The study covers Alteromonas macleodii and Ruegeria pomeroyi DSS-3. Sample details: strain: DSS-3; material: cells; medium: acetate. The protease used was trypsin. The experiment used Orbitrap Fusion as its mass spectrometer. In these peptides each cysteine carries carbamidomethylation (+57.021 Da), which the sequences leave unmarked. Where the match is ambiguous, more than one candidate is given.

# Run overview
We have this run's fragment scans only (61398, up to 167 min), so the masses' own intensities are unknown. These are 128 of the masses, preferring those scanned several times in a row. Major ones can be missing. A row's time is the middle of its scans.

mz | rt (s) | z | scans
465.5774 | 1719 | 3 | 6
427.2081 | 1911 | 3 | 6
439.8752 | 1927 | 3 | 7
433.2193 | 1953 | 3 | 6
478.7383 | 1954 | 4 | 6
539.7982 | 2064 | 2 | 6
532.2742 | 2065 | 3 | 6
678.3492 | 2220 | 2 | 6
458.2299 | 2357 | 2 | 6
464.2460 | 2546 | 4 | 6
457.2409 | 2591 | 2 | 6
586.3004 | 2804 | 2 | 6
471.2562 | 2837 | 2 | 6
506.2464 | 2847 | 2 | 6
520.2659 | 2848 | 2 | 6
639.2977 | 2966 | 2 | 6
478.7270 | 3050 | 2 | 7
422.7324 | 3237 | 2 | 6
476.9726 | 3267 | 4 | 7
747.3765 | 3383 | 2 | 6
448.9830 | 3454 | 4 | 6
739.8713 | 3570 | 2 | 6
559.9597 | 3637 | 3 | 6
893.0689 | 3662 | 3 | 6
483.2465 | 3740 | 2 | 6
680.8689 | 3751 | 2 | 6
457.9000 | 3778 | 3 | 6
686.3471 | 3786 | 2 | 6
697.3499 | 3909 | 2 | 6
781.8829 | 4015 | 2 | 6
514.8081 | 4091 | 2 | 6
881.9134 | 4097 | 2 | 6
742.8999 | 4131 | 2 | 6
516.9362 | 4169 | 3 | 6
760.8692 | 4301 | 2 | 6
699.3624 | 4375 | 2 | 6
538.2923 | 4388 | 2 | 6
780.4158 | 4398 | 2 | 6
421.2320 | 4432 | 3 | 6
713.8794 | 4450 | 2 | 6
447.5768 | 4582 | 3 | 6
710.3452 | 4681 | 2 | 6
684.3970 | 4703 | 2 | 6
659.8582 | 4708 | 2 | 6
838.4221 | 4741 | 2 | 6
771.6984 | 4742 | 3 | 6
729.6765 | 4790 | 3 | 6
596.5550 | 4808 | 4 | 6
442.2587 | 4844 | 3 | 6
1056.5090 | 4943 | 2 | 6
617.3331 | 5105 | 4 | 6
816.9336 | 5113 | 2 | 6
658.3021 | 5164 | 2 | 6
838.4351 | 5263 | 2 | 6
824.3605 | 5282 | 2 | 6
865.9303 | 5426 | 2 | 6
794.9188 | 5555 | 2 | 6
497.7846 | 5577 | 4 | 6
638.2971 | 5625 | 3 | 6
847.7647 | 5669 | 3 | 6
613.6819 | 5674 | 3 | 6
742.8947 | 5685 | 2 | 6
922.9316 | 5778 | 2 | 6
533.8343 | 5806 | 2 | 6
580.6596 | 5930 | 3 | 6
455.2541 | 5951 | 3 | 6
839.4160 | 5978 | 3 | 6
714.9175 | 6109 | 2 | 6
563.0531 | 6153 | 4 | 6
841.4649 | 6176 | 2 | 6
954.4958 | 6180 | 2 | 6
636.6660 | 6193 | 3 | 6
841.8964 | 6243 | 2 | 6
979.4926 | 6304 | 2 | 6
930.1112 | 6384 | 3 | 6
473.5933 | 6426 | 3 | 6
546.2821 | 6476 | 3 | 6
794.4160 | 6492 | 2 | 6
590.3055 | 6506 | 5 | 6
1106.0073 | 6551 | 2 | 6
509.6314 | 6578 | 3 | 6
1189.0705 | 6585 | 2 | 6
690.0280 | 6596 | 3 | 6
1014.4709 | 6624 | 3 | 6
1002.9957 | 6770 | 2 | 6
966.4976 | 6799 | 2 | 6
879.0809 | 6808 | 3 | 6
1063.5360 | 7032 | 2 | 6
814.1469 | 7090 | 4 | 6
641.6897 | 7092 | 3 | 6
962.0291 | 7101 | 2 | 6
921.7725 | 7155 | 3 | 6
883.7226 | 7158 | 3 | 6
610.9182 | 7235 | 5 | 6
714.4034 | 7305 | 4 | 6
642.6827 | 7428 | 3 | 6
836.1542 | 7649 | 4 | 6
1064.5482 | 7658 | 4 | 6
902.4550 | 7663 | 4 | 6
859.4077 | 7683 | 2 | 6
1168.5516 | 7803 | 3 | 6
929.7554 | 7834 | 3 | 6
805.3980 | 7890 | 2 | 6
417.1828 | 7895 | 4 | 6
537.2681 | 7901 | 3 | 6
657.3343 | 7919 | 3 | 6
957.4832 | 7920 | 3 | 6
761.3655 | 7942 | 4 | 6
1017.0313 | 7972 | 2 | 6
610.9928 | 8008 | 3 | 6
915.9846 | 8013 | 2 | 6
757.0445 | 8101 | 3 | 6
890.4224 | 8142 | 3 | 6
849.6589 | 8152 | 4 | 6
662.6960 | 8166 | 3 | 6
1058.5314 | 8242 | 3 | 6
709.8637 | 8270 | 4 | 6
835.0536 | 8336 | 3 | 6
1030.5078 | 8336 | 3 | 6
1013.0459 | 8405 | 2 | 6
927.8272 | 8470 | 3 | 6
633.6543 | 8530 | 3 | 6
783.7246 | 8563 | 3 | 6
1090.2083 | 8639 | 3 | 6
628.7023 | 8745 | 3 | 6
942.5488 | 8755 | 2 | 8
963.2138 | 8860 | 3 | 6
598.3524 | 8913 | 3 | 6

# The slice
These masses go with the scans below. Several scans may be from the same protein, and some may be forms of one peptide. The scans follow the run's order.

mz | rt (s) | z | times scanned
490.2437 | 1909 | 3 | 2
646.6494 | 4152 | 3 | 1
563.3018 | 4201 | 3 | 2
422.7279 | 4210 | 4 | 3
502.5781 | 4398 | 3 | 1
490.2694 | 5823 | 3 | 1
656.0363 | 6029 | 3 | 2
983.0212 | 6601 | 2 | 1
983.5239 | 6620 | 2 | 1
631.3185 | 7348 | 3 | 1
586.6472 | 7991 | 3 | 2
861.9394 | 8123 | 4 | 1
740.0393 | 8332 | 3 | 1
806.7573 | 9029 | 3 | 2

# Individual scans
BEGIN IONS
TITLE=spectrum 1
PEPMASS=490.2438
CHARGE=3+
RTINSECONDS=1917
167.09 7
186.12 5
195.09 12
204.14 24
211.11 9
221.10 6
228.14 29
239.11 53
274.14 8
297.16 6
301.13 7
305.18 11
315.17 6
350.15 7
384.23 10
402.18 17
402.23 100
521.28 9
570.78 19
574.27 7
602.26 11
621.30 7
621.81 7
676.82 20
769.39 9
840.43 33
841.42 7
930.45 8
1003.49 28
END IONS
Putative peptide: VQTHYATEHPTGK (confidence 99%)
Source protein: TRAP dicarboxylate transporter, DctP subunit, putative (SPO2433, Q5LQQ5)
Fragment ions: {"y2-H2O": 186.12, "y2": 204.14, "b2-NH3": 211.11, "TH-H2O internal": 221.10, "b2": 228.14, "TH internal": 239.11, "y3": 305.18, "y4-H2O": 384.23, "THY internal": 402.18, "y4": 402.23, "y5-H2O": 521.28, "y10(2+)": 570.78, "b10-NH3(2+)": 574.27, "y11(2+)": 621.30, "y11(2+) M+1": 621.81, "y12-NH3(2+)": 676.82, "y7": 769.39, "y8": 840.43, "b8": 930.45, "y9": 1003.49}

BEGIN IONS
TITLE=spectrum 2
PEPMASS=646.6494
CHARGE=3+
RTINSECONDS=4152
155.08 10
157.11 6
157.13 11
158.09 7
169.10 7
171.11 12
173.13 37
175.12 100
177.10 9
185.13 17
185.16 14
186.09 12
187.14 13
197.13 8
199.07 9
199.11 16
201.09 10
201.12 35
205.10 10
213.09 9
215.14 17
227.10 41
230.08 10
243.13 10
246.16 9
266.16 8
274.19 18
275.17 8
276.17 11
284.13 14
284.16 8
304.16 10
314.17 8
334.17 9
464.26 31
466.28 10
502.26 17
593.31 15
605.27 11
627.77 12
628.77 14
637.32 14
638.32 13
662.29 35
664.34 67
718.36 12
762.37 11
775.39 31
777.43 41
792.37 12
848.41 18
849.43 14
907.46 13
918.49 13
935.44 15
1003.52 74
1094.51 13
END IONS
Putative peptide: HKGPEGQNSPELAEAFAR (confidence 90%)
Source protein: Aminotransferase, DegT/DnrJ/EryC1/StrS family (SPO1295, Q5LTW5)
Fragment ions: {"y1-H2O": 157.11, "y1-NH3": 158.09, "y1": 175.12, "y2": 246.16, "b2": 266.16, "GPE internal": 284.13, "ELA internal": 314.17, "y4": 464.26, "y9(2+)": 502.26, "y5": 593.31, "y6": 664.34, "y7": 777.43, "b9": 935.44, "y9": 1003.52}

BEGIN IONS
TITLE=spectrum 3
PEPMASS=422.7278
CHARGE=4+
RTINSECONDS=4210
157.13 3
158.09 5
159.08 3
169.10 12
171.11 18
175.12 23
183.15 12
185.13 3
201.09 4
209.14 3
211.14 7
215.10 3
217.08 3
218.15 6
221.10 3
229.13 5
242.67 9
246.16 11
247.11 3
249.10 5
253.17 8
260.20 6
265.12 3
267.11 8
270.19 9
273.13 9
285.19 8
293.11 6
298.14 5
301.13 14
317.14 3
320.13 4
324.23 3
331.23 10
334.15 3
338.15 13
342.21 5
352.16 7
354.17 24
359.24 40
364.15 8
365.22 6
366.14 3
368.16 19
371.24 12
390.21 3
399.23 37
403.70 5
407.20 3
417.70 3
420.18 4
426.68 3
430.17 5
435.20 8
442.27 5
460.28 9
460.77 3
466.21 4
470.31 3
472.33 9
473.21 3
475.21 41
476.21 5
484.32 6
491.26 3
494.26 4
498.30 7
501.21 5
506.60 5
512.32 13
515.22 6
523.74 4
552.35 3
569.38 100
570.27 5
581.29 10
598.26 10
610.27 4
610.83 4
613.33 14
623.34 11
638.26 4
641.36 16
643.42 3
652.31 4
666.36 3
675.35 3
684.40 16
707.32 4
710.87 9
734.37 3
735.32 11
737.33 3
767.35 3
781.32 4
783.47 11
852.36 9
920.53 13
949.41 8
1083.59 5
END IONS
Putative peptide: AMLMRACDVRLPVR (confidence 90%)
Source protein: Aminotransferase, DegT/DnrJ/EryC1/StrS family (SPO1295, Q5LTW5)
Fragment ions: {"y1-NH3": 158.09, "y1": 175.12, "y4(2+)": 242.67, "y3": 371.24, "b7(2+)": 417.70, "b8-H2O(2+)": 466.21, "b8(2+)": 475.21, "y4": 484.32, "b8": 949.41}
Probable co-eluting peptide: LRELEYEALK/3 at m/z 421.90, with y2 260.20, b2 270.19, y3 331.23, b3 399.23, y4 460.28, b4 512.32, y5 623.34, b5 641.36

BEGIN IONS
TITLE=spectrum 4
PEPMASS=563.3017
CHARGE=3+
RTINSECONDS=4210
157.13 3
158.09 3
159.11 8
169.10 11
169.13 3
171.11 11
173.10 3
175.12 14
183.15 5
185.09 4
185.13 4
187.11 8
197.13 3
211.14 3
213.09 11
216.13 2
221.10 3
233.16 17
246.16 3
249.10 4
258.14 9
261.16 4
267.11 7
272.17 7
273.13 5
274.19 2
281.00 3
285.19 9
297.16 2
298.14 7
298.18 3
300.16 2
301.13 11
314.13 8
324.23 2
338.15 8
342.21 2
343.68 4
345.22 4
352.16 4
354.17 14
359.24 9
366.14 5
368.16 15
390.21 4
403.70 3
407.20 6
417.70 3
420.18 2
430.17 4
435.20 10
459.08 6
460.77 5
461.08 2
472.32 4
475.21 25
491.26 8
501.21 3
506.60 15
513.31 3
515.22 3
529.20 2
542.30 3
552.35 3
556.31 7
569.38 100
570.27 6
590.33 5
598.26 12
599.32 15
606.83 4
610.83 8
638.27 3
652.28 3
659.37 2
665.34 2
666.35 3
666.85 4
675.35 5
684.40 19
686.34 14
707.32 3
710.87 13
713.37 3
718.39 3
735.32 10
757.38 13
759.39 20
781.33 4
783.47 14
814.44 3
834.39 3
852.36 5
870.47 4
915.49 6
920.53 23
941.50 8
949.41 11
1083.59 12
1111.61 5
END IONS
The same neutral mass as scan 3, at another charge and at about the same time. Recurring here: scan 3's b7(2+), b8, b8(2+) and y1.
Putative peptide: AMLMRACDVRLPVR (confidence 75%)
Source protein: Aminotransferase, DegT/DnrJ/EryC1/StrS family (SPO1295, Q5LTW5), if the peptide is right
Fragment ions: {"y1-NH3": 158.09, "y1": 175.12, "y2": 274.19, "b7(2+)": 417.70, "b8(2+)": 475.21, "b13(2+)": 757.38, "b7": 834.39, "b8": 949.41}

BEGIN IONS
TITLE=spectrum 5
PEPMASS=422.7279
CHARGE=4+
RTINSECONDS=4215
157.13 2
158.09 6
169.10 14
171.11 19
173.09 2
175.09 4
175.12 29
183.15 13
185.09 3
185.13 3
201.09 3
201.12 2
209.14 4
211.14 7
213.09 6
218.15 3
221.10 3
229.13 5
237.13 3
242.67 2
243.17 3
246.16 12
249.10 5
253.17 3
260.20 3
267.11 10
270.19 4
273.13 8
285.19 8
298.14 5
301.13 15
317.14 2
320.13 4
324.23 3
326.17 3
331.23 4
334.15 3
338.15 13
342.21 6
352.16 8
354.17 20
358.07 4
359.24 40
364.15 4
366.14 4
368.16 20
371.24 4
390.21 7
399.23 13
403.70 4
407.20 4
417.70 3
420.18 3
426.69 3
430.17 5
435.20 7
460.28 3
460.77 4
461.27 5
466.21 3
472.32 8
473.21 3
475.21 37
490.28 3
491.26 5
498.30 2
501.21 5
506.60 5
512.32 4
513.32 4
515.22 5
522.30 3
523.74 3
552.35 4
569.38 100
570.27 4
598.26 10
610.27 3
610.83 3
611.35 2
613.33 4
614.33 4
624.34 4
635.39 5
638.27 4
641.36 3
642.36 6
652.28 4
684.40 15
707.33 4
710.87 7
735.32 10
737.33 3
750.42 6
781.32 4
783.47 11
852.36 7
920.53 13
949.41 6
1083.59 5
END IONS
Same precursor as scan 3 and at about the same time. The peaks in common include that scan's b7(2+), b8, b8(2+), y1, y3 and y4(2+).
Putative peptide: AMLMRACDVRLPVR (confidence 90%)
Source protein: Aminotransferase, DegT/DnrJ/EryC1/StrS family (SPO1295, Q5LTW5)
Fragment ions: {"y1-NH3": 158.09, "a2": 175.09, "y1": 175.12, "y4(2+)": 242.67, "y3": 371.24, "b7(2+)": 417.70, "b8-H2O(2+)": 466.21, "b8(2+)": 475.21, "b8": 949.41}
Probable co-eluting peptide: LRELEYEALK/3 at m/z 421.90, with y2 260.20, b2 270.19, y3 331.23, b3 399.23, y4 460.28, b4 512.32, b5 641.36

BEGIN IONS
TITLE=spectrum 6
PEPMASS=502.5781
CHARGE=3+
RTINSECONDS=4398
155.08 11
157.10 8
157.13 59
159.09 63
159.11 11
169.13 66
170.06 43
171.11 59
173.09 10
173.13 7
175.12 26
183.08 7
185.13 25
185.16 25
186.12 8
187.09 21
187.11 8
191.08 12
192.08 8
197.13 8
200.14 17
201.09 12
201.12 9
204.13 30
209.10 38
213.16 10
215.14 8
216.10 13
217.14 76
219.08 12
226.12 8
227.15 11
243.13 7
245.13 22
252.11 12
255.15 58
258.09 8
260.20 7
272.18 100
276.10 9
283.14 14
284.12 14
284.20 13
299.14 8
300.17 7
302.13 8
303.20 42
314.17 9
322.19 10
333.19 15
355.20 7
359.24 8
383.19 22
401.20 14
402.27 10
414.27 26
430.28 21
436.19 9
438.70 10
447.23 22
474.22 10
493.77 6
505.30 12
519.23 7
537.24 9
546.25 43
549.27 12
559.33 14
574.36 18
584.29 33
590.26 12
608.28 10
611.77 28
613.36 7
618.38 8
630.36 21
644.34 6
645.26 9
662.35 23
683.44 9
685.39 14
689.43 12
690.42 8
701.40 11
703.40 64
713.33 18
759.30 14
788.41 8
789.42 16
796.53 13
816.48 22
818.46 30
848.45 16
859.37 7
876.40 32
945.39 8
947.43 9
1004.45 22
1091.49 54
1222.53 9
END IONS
Putative peptide: AVIMSGAYEHNWK (confidence 99%)
Source protein: Aminotransferase, DegT/DnrJ/EryC1/StrS family (SPO1295, Q5LTW5)
Fragment ions: {"W immonium": 159.09, "b2": 171.11, "SGA internal": 216.10, "MSG-H2O internal": 258.09, "MSG internal": 276.10, "b3": 284.20, "y2": 333.19, "y6(2+)": 438.70, "y3": 447.23, "y7(2+)": 474.22, "y9-H2O(2+)": 537.24, "y9(2+)": 546.25, "y4": 584.29, "y10(2+)": 611.77, "y5": 713.33, "y6-NH3": 859.37, "y6": 876.40, "y7": 947.43, "y8": 1004.45, "y9": 1091.49, "y10": 1222.53}
Probable co-eluting peptide: WIEATVVGK/2 at m/z 501.78, with y2 204.13, b2 300.17, y3 303.20, y4 402.27, y6 574.36, y7 703.40, y8 816.48

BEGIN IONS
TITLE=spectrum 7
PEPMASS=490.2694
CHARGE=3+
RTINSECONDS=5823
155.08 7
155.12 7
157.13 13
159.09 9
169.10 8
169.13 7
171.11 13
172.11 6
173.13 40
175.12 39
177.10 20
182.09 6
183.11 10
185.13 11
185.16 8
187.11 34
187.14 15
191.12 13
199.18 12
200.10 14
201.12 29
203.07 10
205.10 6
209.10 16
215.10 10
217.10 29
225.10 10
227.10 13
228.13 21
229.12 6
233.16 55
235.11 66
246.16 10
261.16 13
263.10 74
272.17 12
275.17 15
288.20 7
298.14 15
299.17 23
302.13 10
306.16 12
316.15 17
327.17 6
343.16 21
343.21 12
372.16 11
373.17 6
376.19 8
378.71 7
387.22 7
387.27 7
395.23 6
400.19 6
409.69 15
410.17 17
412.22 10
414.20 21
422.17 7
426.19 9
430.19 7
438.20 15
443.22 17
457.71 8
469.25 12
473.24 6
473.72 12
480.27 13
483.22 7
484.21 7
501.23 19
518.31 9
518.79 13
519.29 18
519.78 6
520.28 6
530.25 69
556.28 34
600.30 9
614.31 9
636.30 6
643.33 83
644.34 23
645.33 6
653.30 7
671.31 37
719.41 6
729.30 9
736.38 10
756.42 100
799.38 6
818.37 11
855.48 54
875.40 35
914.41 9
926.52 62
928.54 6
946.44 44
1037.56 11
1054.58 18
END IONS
Putative peptide: LSDVQAVIISHMR (confidence 99%)
Source protein: Aminotransferase, DegT/DnrJ/EryC1/StrS family (SPO1295, Q5LTW5)
Fragment ions: {"a2": 173.13, "y1": 175.12, "b2-H2O": 183.11, "b2": 201.12, "b3-H2O": 298.14, "VQA internal": 299.17, "SDV internal": 302.13, "y2": 306.16, "b3": 316.15, "DVQ internal": 343.16, "y6(2+)": 378.71, "DVQA internal": 414.20, "y3-NH3": 426.19, "SDVQ internal": 430.19, "y3": 443.22, "y9-H2O(2+)": 518.79, "y4": 530.25, "b6": 614.31, "y5": 643.33, "y6": 756.42, "y7": 855.48, "y8": 926.52, "y9-NH3": 1037.56, "y9": 1054.58}
Probable co-eluting peptide: AHYPAATTLLDGFDHAPR/4 at m/z 489.00, with b2 209.10, y2 272.17, y3 343.21, b3 372.16, y4 480.27, y7 799.38, y8 914.41

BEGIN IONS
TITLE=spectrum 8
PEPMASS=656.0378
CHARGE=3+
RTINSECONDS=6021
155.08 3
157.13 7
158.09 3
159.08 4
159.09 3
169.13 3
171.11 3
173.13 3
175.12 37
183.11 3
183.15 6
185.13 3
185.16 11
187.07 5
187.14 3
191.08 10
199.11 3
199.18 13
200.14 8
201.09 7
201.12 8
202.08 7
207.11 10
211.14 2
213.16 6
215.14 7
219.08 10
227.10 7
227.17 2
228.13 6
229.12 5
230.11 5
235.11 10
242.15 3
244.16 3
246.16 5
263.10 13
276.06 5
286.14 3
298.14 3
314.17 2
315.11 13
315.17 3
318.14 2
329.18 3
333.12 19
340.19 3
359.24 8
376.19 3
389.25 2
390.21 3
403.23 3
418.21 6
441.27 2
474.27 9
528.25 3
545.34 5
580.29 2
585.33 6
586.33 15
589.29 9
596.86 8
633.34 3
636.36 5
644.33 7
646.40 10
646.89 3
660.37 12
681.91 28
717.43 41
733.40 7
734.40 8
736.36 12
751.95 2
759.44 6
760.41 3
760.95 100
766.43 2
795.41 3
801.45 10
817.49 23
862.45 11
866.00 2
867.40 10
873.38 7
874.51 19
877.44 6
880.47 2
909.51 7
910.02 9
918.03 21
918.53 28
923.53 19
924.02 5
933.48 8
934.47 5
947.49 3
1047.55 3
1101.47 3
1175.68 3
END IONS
Putative peptide: MSNLSAAVIRPQIPELAR (confidence 70%) / MSNLSAAVIRPQLPELAR (confidence 20%)
Source protein: Aminotransferase, DegT/DnrJ/EryC1/StrS family (SPO1295, Q5LTW5)
Fragment ions for the leading candidate: {"LA-CO internal": 157.13, "y1-NH3": 158.09, "SA internal": 159.08, "AV internal": 171.11, "LS-CO internal": 173.13, "y1": 175.12, "LS-H2O internal": 183.11, "IP-CO internal": 183.15, "LA internal": 185.13, "VI-CO internal": 185.16, "a2": 191.08, "PE-CO internal": 199.11, "NL-CO internal": 200.14, "LS internal": 201.12, "SN internal": 202.08, "IP internal": 211.14, "VI internal": 213.16, "b2": 219.08, "PE internal": 227.10, "NL internal": 228.13, "SAA internal": 230.11, "QI internal": 242.15, "y2": 246.16, "ELA internal": 314.17, "b3-H2O": 315.11, "SNL internal": 315.17, "SAAV internal": 329.18, "b3": 333.12, "IPE internal": 340.19, "y3": 359.24, "y5": 585.33, "y10(2+)": 596.86, "y12(2+)": 681.91, "y13(2+)": 717.43, "y14-H2O(2+)": 751.95, "y14(2+)": 760.95, "y15(2+)": 817.49, "y16-NH3(2+)": 866.00, "y16(2+)": 874.51, "y17-NH3(2+)": 909.51, "y17-NH3(2+) M+1": 910.02, "y17(2+)": 918.03, "y17(2+) M+1": 918.53, "y8": 923.53, "y10-NH3": 1175.68}
Probable co-eluting peptide: AATFHTDEPMMFDAIDR/3 at m/z 656.62, with y3 403.23, y5 589.29, y6 736.36, y7 867.40, b8 873.38

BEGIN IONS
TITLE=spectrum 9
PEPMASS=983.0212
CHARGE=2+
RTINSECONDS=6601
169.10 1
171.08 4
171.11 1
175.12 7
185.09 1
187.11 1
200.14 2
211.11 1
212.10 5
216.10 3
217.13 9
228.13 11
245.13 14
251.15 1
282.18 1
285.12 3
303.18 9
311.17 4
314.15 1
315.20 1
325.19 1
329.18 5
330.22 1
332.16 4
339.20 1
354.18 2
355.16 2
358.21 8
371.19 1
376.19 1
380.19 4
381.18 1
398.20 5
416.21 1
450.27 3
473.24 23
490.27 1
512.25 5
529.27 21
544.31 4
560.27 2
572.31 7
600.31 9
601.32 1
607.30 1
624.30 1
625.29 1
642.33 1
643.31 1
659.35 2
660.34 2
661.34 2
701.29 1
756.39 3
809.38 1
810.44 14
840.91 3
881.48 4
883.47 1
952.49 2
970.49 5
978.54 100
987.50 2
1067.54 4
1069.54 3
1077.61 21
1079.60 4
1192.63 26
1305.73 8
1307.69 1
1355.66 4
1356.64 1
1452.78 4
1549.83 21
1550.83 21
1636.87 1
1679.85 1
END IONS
Putative peptide: LNTSPFIDVPAPLAPEQR (confidence 99%)
Source protein: Aminotransferase, DegT/DnrJ/EryC1/StrS family (SPO1295, Q5LTW5)
Fragment ions: {"PA internal": 169.10, "y1": 175.12, "SP internal": 185.09, "a2": 200.14, "b2-NH3": 211.11, "NT internal": 216.10, "PF-CO internal": 217.13, "b2": 228.13, "PF internal": 245.13, "APL internal": 282.18, "y2": 303.18, "b3-H2O": 311.17, "SPF-H2O internal": 314.15, "b3": 329.18, "SPF internal": 332.16, "PEQ internal": 355.16, "PFI internal": 358.21, "FID internal": 376.19, "b4-H2O": 398.20, "b4": 416.21, "PAPLA internal": 450.27, "PFID internal": 473.24, "y4-NH3": 512.25, "y4": 529.27, "PFIDV internal": 572.31, "y5": 600.31, "b6-H2O": 642.33, "b6-NH3": 643.31, "b6": 660.34, "b7-NH3": 756.39, "y7": 810.44, "y8": 881.48, "b9-NH3": 970.49, "y9": 978.54, "b10-NH3": 1067.54, "y10": 1077.61, "y11": 1192.63, "y12": 1305.73, "y13": 1452.78, "y14": 1549.83, "y14 M+1": 1550.83, "y15": 1636.87}

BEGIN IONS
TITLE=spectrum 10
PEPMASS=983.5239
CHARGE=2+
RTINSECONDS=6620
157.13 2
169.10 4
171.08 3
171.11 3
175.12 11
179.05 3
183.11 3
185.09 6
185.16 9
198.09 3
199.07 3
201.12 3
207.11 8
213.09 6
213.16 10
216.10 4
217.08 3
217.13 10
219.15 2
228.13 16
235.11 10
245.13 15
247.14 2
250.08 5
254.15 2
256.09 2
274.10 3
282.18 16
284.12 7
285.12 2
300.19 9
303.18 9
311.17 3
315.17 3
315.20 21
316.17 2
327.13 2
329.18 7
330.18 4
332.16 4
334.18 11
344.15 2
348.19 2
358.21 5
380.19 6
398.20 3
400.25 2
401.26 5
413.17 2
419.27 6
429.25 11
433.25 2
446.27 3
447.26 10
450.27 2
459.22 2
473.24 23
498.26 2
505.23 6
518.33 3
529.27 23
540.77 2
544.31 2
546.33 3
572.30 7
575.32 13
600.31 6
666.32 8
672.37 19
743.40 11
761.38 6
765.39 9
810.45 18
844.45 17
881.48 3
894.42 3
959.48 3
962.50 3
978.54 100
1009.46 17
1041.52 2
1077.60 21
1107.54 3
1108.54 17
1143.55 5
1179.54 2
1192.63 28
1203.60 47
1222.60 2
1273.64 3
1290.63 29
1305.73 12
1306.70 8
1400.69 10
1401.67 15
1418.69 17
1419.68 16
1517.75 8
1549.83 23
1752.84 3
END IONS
Putative peptide: LNTSPFIDVPAPLAPEQR via the M+1 peak (confidence 99%)
Source protein: Aminotransferase, DegT/DnrJ/EryC1/StrS family (SPO1295, Q5LTW5)
Fragment ions: {"y1": 175.12, "b2": 228.13, "APL internal": 282.18, "y2": 303.18, "b3-H2O": 311.17, "b3": 329.18, "SPF internal": 332.16, "PFI internal": 358.21, "b4-H2O": 398.20, "PFID internal": 473.24, "y4": 529.27, "PFIDV internal": 572.30, "y5": 600.31, "y7": 810.45, "y8": 881.48, "y9": 978.54, "y10": 1077.60, "y11": 1192.63, "y14": 1549.83}

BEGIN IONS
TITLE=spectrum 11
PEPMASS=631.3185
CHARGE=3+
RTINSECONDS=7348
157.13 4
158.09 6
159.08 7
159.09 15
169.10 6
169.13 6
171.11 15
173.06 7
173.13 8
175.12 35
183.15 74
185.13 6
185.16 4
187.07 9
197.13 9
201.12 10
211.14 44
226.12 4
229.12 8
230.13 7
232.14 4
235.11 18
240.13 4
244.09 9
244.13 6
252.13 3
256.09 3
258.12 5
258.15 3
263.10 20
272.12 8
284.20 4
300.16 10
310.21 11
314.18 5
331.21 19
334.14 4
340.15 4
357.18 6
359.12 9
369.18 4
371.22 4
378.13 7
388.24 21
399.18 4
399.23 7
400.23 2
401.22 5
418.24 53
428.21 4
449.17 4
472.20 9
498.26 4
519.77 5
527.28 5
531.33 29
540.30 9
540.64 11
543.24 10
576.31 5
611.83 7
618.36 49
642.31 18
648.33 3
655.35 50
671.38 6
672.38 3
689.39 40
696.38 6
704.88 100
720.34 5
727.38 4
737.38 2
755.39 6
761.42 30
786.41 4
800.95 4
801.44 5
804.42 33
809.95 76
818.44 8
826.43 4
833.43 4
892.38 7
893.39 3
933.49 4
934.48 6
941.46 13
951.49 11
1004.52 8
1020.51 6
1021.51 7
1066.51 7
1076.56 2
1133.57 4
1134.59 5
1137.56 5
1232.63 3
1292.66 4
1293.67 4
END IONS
Putative peptide: VALDQDLADFDASLSGVR (confidence 99%)
Source protein: Molybdopterin synthase sulfur carrier subunit (moaD, Q5LMD0)
Fragment ions: {"y1-NH3": 158.09, "b2": 171.11, "y1": 175.12, "SGV-H2O internal": 226.12, "LSG-H2O internal": 240.13, "SGV internal": 244.13, "LSG internal": 258.15, "b3": 284.20, "ALD internal": 300.16, "y3-NH3": 314.18, "y3": 331.21, "ADF internal": 334.14, "LDQ internal": 357.18, "DQD internal": 359.12, "DFD internal": 378.13, "y4-H2O": 400.23, "y4-NH3": 401.22, "y4": 418.24, "ALDQ internal": 428.21, "ADFD internal": 449.17, "LDQD internal": 472.20, "b5": 527.28, "y5": 531.33, "y6": 618.36, "b6": 642.31, "y7-H2O": 671.38, "y7": 689.39, "b7-H2O": 737.38, "b7": 755.39, "y8-H2O": 786.41, "y8": 804.42, "b8": 826.43, "y9-H2O": 933.49, "b9": 941.46, "y9": 951.49, "y10": 1066.51, "y11": 1137.56, "y12-H2O": 1232.63}

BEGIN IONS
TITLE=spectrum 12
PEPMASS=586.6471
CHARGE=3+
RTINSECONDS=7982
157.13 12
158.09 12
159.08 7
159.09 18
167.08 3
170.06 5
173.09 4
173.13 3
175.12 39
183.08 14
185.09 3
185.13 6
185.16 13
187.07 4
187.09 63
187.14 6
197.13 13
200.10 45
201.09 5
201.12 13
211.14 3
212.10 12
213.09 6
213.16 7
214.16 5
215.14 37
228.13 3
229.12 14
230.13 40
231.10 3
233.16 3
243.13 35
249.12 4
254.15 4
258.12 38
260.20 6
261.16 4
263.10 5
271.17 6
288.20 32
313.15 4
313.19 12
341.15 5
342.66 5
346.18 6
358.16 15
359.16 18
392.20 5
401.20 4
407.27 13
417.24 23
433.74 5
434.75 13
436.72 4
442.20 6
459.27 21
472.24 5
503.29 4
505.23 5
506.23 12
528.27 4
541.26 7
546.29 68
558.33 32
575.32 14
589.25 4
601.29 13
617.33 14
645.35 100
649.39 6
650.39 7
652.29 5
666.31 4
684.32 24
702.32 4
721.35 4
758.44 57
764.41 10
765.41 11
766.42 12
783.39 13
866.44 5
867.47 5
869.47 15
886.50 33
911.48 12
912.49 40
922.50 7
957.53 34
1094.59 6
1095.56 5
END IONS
Putative peptide: IETGAETVAQLVEELR (confidence 99%)
Source protein: Molybdopterin synthase sulfur carrier subunit (moaD, Q5LMD0)
Fragment ions: {"y1-NH3": 158.09, "TG internal": 159.08, "AE-CO internal": 173.09, "TV-CO internal": 173.13, "y1": 175.12, "AE-H2O internal": 183.08, "LV-CO internal": 185.16, "AE internal": 201.09, "TV internal": 201.12, "ET-H2O internal": 213.09, "LV internal": 213.16, "a2": 215.14, "VE internal": 229.12, "ET internal": 231.10, "b2": 243.13, "y2-NH3": 271.17, "y2": 288.20, "VEE internal": 358.16, "ETGA internal": 359.16, "b4": 401.20, "y3": 417.24, "y7-H2O(2+)": 434.75, "b5": 472.24, "y4": 546.29, "b6": 601.29, "y5": 645.35, "b7-H2O": 684.32, "b7": 702.32, "y6": 758.44, "b8-H2O": 783.39, "y7-NH3": 869.47, "y7": 886.50, "y8": 957.53, "b11-H2O": 1095.56}
Probable co-eluting peptide: AQLFTIFDALKPNDPIVLNGR/4 at m/z 586.33, with b2 200.10, b3 313.19, y3 346.18, y4 459.27, y5 558.33, y10 1094.59

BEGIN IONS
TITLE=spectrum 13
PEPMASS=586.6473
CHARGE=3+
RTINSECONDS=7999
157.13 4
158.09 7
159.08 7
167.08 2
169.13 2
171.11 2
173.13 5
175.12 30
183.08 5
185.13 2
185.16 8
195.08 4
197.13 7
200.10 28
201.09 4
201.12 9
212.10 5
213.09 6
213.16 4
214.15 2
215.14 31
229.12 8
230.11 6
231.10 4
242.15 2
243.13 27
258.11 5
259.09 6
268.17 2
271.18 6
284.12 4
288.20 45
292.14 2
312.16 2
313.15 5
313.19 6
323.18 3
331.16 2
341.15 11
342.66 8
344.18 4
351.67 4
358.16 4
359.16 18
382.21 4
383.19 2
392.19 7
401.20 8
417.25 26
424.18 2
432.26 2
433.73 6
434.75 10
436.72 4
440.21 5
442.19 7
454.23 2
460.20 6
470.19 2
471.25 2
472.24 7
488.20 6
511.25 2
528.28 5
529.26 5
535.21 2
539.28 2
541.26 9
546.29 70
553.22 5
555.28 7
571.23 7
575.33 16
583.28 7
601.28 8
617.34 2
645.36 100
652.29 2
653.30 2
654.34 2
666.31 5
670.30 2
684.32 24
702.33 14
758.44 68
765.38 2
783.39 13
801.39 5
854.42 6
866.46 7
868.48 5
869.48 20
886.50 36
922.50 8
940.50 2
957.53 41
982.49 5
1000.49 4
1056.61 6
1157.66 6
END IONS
The same precursor as scan 12 and at about the same time. Shared peaks include scan 12's y1, y2, y3, y4, y5, y6, y7 and y8.
Putative peptide: IETGAETVAQLVEELR (confidence 99%)
Source protein: Molybdopterin synthase sulfur carrier subunit (moaD, Q5LMD0)
Fragment ions: {"y1-NH3": 158.09, "TG internal": 159.08, "VA internal": 171.11, "TV-CO internal": 173.13, "y1": 175.12, "AE-H2O internal": 183.08, "LV-CO internal": 185.16, "AQ internal": 200.10, "AE internal": 201.09, "TV internal": 201.12, "TGA-H2O internal": 212.10, "ET-H2O internal": 213.09, "LV internal": 213.16, "QL-CO internal": 214.15, "a2": 215.14, "VE internal": 229.12, "TGA internal": 230.11, "ET internal": 231.10, "QL internal": 242.15, "b2": 243.13, "GAE internal": 258.11, "EE internal": 259.09, "y2-NH3": 271.18, "y2": 288.20, "AQL internal": 313.19, "y5(2+)": 323.18, "b3": 344.18, "VEE internal": 358.16, "ETGA internal": 359.16, "b4-H2O": 383.19, "b4": 401.20, "y3": 417.25, "y7-H2O(2+)": 434.75, "b5-H2O": 454.23, "LVEE internal": 471.25, "b5": 472.24, "y4-H2O": 528.28, "y4-NH3": 529.26, "y4": 546.29, "b6": 601.28, "y5": 645.36, "b7-H2O": 684.32, "b7": 702.33, "y6": 758.44, "b8-H2O": 783.39, "b8": 801.39, "b9-H2O": 854.42, "y7-H2O": 868.48, "y7-NH3": 869.48, "y7": 886.50, "y8-NH3": 940.50, "y8": 957.53, "b10-H2O": 982.49, "b10": 1000.49, "y9": 1056.61, "y10": 1157.66}

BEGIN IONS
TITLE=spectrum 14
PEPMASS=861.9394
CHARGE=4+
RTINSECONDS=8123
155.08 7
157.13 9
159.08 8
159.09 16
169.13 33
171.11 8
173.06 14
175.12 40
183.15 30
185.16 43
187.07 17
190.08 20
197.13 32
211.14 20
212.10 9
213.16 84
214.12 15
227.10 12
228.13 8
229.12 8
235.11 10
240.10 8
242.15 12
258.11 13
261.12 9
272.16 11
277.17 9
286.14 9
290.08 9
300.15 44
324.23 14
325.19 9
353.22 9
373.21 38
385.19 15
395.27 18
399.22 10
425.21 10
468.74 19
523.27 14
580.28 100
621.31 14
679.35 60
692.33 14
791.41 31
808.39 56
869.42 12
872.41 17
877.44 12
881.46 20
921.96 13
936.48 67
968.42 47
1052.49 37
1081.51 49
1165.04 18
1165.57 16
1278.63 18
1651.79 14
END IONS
Putative peptide: VLIPGFTFAAVPSSVVHADCVPVLCEVGANYR (confidence 90%)
Source protein: Aminotransferase, DegT/DnrJ/EryC1/StrS family (SPO1295, Q5LTW5)
Fragment ions: {"y1": 175.12, "a2": 185.16, "b2": 213.16, "VGA internal": 228.13, "AAV internal": 242.15, "EVG internal": 286.14, "LIP internal": 324.23, "SSVV internal": 373.21, "y4": 523.27, "y5": 580.28, "PGFTFA internal": 621.31, "y6": 679.35, "y7": 808.39, "y8": 968.42, "y9": 1081.51, "y21(2+)": 1165.04}

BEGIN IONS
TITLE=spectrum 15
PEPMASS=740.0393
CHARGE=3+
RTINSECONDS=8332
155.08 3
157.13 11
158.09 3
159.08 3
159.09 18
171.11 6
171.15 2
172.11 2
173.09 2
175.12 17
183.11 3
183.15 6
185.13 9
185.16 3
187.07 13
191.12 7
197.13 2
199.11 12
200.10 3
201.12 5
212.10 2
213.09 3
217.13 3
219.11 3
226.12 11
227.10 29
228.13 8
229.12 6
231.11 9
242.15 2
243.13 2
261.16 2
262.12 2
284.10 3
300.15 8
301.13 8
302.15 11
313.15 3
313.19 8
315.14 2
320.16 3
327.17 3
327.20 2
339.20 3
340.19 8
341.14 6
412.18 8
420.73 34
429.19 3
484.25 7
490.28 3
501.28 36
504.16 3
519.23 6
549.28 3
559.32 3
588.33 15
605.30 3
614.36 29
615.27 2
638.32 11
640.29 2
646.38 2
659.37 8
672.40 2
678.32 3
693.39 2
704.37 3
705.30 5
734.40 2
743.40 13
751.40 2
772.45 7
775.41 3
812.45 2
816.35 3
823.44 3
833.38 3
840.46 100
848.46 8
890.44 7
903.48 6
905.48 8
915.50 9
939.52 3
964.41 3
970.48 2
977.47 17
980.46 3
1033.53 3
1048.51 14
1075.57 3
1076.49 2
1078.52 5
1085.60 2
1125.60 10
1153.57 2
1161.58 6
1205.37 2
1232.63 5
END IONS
Putative peptide: AFWNWQFLGEVPELPQTR (confidence 99%)
Source protein: Aminotransferase, DegT/DnrJ/EryC1/StrS family (SPO1295, Q5LTW5)
Fragment ions: {"y1-NH3": 158.09, "GE-CO internal": 159.08, "W immonium": 159.09, "LG internal": 171.11, "y1": 175.12, "GE internal": 187.07, "a2": 191.12, "VP internal": 197.13, "PE-CO internal": 199.11, "EV-CO internal": 201.12, "b2": 219.11, "PQ internal": 226.12, "PE internal": 227.10, "EV internal": 229.12, "EL internal": 243.13, "FL internal": 261.16, "LGE internal": 300.15, "WN internal": 301.13, "PQT internal": 327.17, "LPQ internal": 339.20, "PEL internal": 340.19, "y7(2+)": 420.73, "NWQ internal": 429.19, "y4-NH3": 484.25, "y4": 501.28, "b4": 519.23, "y5": 614.36, "WNWQ internal": 615.27, "y6": 743.40, "b6-NH3": 816.35, "y7-NH3": 823.44, "y7": 840.46, "y8": 939.52, "b8-NH3": 1076.49, "y10": 1125.60}

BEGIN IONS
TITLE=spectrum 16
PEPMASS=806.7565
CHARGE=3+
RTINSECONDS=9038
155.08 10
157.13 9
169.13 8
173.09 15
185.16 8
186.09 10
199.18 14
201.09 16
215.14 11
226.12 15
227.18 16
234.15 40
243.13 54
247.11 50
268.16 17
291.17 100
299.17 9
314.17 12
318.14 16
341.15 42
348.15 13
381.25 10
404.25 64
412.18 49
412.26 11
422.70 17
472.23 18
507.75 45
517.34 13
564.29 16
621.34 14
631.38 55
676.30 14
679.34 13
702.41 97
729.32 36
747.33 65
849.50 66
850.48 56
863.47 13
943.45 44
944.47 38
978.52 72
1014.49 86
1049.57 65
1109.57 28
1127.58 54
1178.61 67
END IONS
Putative peptide: YTAPQDAPVALLEAEFANLLGSK (confidence 99%)
Source protein: Aminotransferase, DegT/DnrJ/EryC1/StrS family (SPO1295, Q5LTW5)
Fragment ions: {"TA-H2O internal": 155.08, "TA internal": 173.09, "AN internal": 186.09, "LL-CO internal": 199.18, "EA internal": 201.09, "LE-CO internal": 215.14, "PQ internal": 226.12, "LL internal": 227.18, "y2": 234.15, "LE internal": 243.13, "b2-H2O": 247.11, "y3": 291.17, "ANL internal": 299.17, "LEA internal": 314.17, "b3-H2O": 318.14, "PQD internal": 341.15, "PVAL internal": 381.25, "y4": 404.25, "APQD internal": 412.18, "ANLL internal": 412.26, "y5": 517.34, "y6": 631.38, "b6": 676.30, "y7": 702.41, "b7-H2O": 729.32, "b7": 747.33, "y17-NH3(2+)": 863.47, "b9": 943.45, "y9": 978.52, "b10": 1014.49, "y10": 1049.57, "b11-H2O": 1109.57, "b11": 1127.58, "y11": 1178.61}

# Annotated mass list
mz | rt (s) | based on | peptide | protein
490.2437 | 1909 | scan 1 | VQTHYATEHPTGK | TRAP dicarboxylate transporter, DctP subunit, putative (Q5LQQ5)
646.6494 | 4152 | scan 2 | HKGPEGQNSPELAEAFAR | Aminotransferase, DegT/DnrJ/EryC1/StrS family (Q5LTW5)
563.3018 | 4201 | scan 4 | AMLMRACDVRLPVR (uncertain) | Aminotransferase, DegT/DnrJ/EryC1/StrS family (Q5LTW5), if the peptide is right
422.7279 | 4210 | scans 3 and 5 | AMLMRACDVRLPVR | Aminotransferase, DegT/DnrJ/EryC1/StrS family (Q5LTW5)
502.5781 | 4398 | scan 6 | AVIMSGAYEHNWK | Aminotransferase, DegT/DnrJ/EryC1/StrS family (Q5LTW5)
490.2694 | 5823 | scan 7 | LSDVQAVIISHMR | Aminotransferase, DegT/DnrJ/EryC1/StrS family (Q5LTW5)
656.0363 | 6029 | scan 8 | MSNLSAAVIRPQIPELAR (I or L uncertain) | Aminotransferase, DegT/DnrJ/EryC1/StrS family (Q5LTW5)
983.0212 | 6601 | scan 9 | LNTSPFIDVPAPLAPEQR | Aminotransferase, DegT/DnrJ/EryC1/StrS family (Q5LTW5)
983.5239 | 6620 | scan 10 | LNTSPFIDVPAPLAPEQR via the M+1 peak | Aminotransferase, DegT/DnrJ/EryC1/StrS family (Q5LTW5)
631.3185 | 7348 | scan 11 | VALDQDLADFDASLSGVR | moaD
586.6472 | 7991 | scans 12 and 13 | IETGAETVAQLVEELR | moaD
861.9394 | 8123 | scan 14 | VLIPGFTFAAVPSSVVHADCVPVLCEVGANYR | Aminotransferase, DegT/DnrJ/EryC1/StrS family (Q5LTW5)
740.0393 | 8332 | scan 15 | AFWNWQFLGEVPELPQTR | Aminotransferase, DegT/DnrJ/EryC1/StrS family (Q5LTW5)
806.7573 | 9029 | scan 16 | YTAPQDAPVALLEAEFANLLGSK | Aminotransferase, DegT/DnrJ/EryC1/StrS family (Q5LTW5)

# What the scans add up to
- Scans 2, 3, 5, 6, 7, 8, 9, 10, 14, 15 and 16: 9 peptides of Aminotransferase, DegT/DnrJ/EryC1/StrS family (SPO1295, Q5LTW5). These scans cover residues 59-81, 108-139, 149-161, 234-246, 248-265, 277-294, 310-327 and 370-401 of its 430 residues. Scan 4 may belong here too.
- Scans 11, 12 and 13: 2 peptides of Molybdopterin synthase sulfur carrier subunit (moaD, Q5LMD0). These scans cover residues 20-35 and 53-70 of its 81 residues.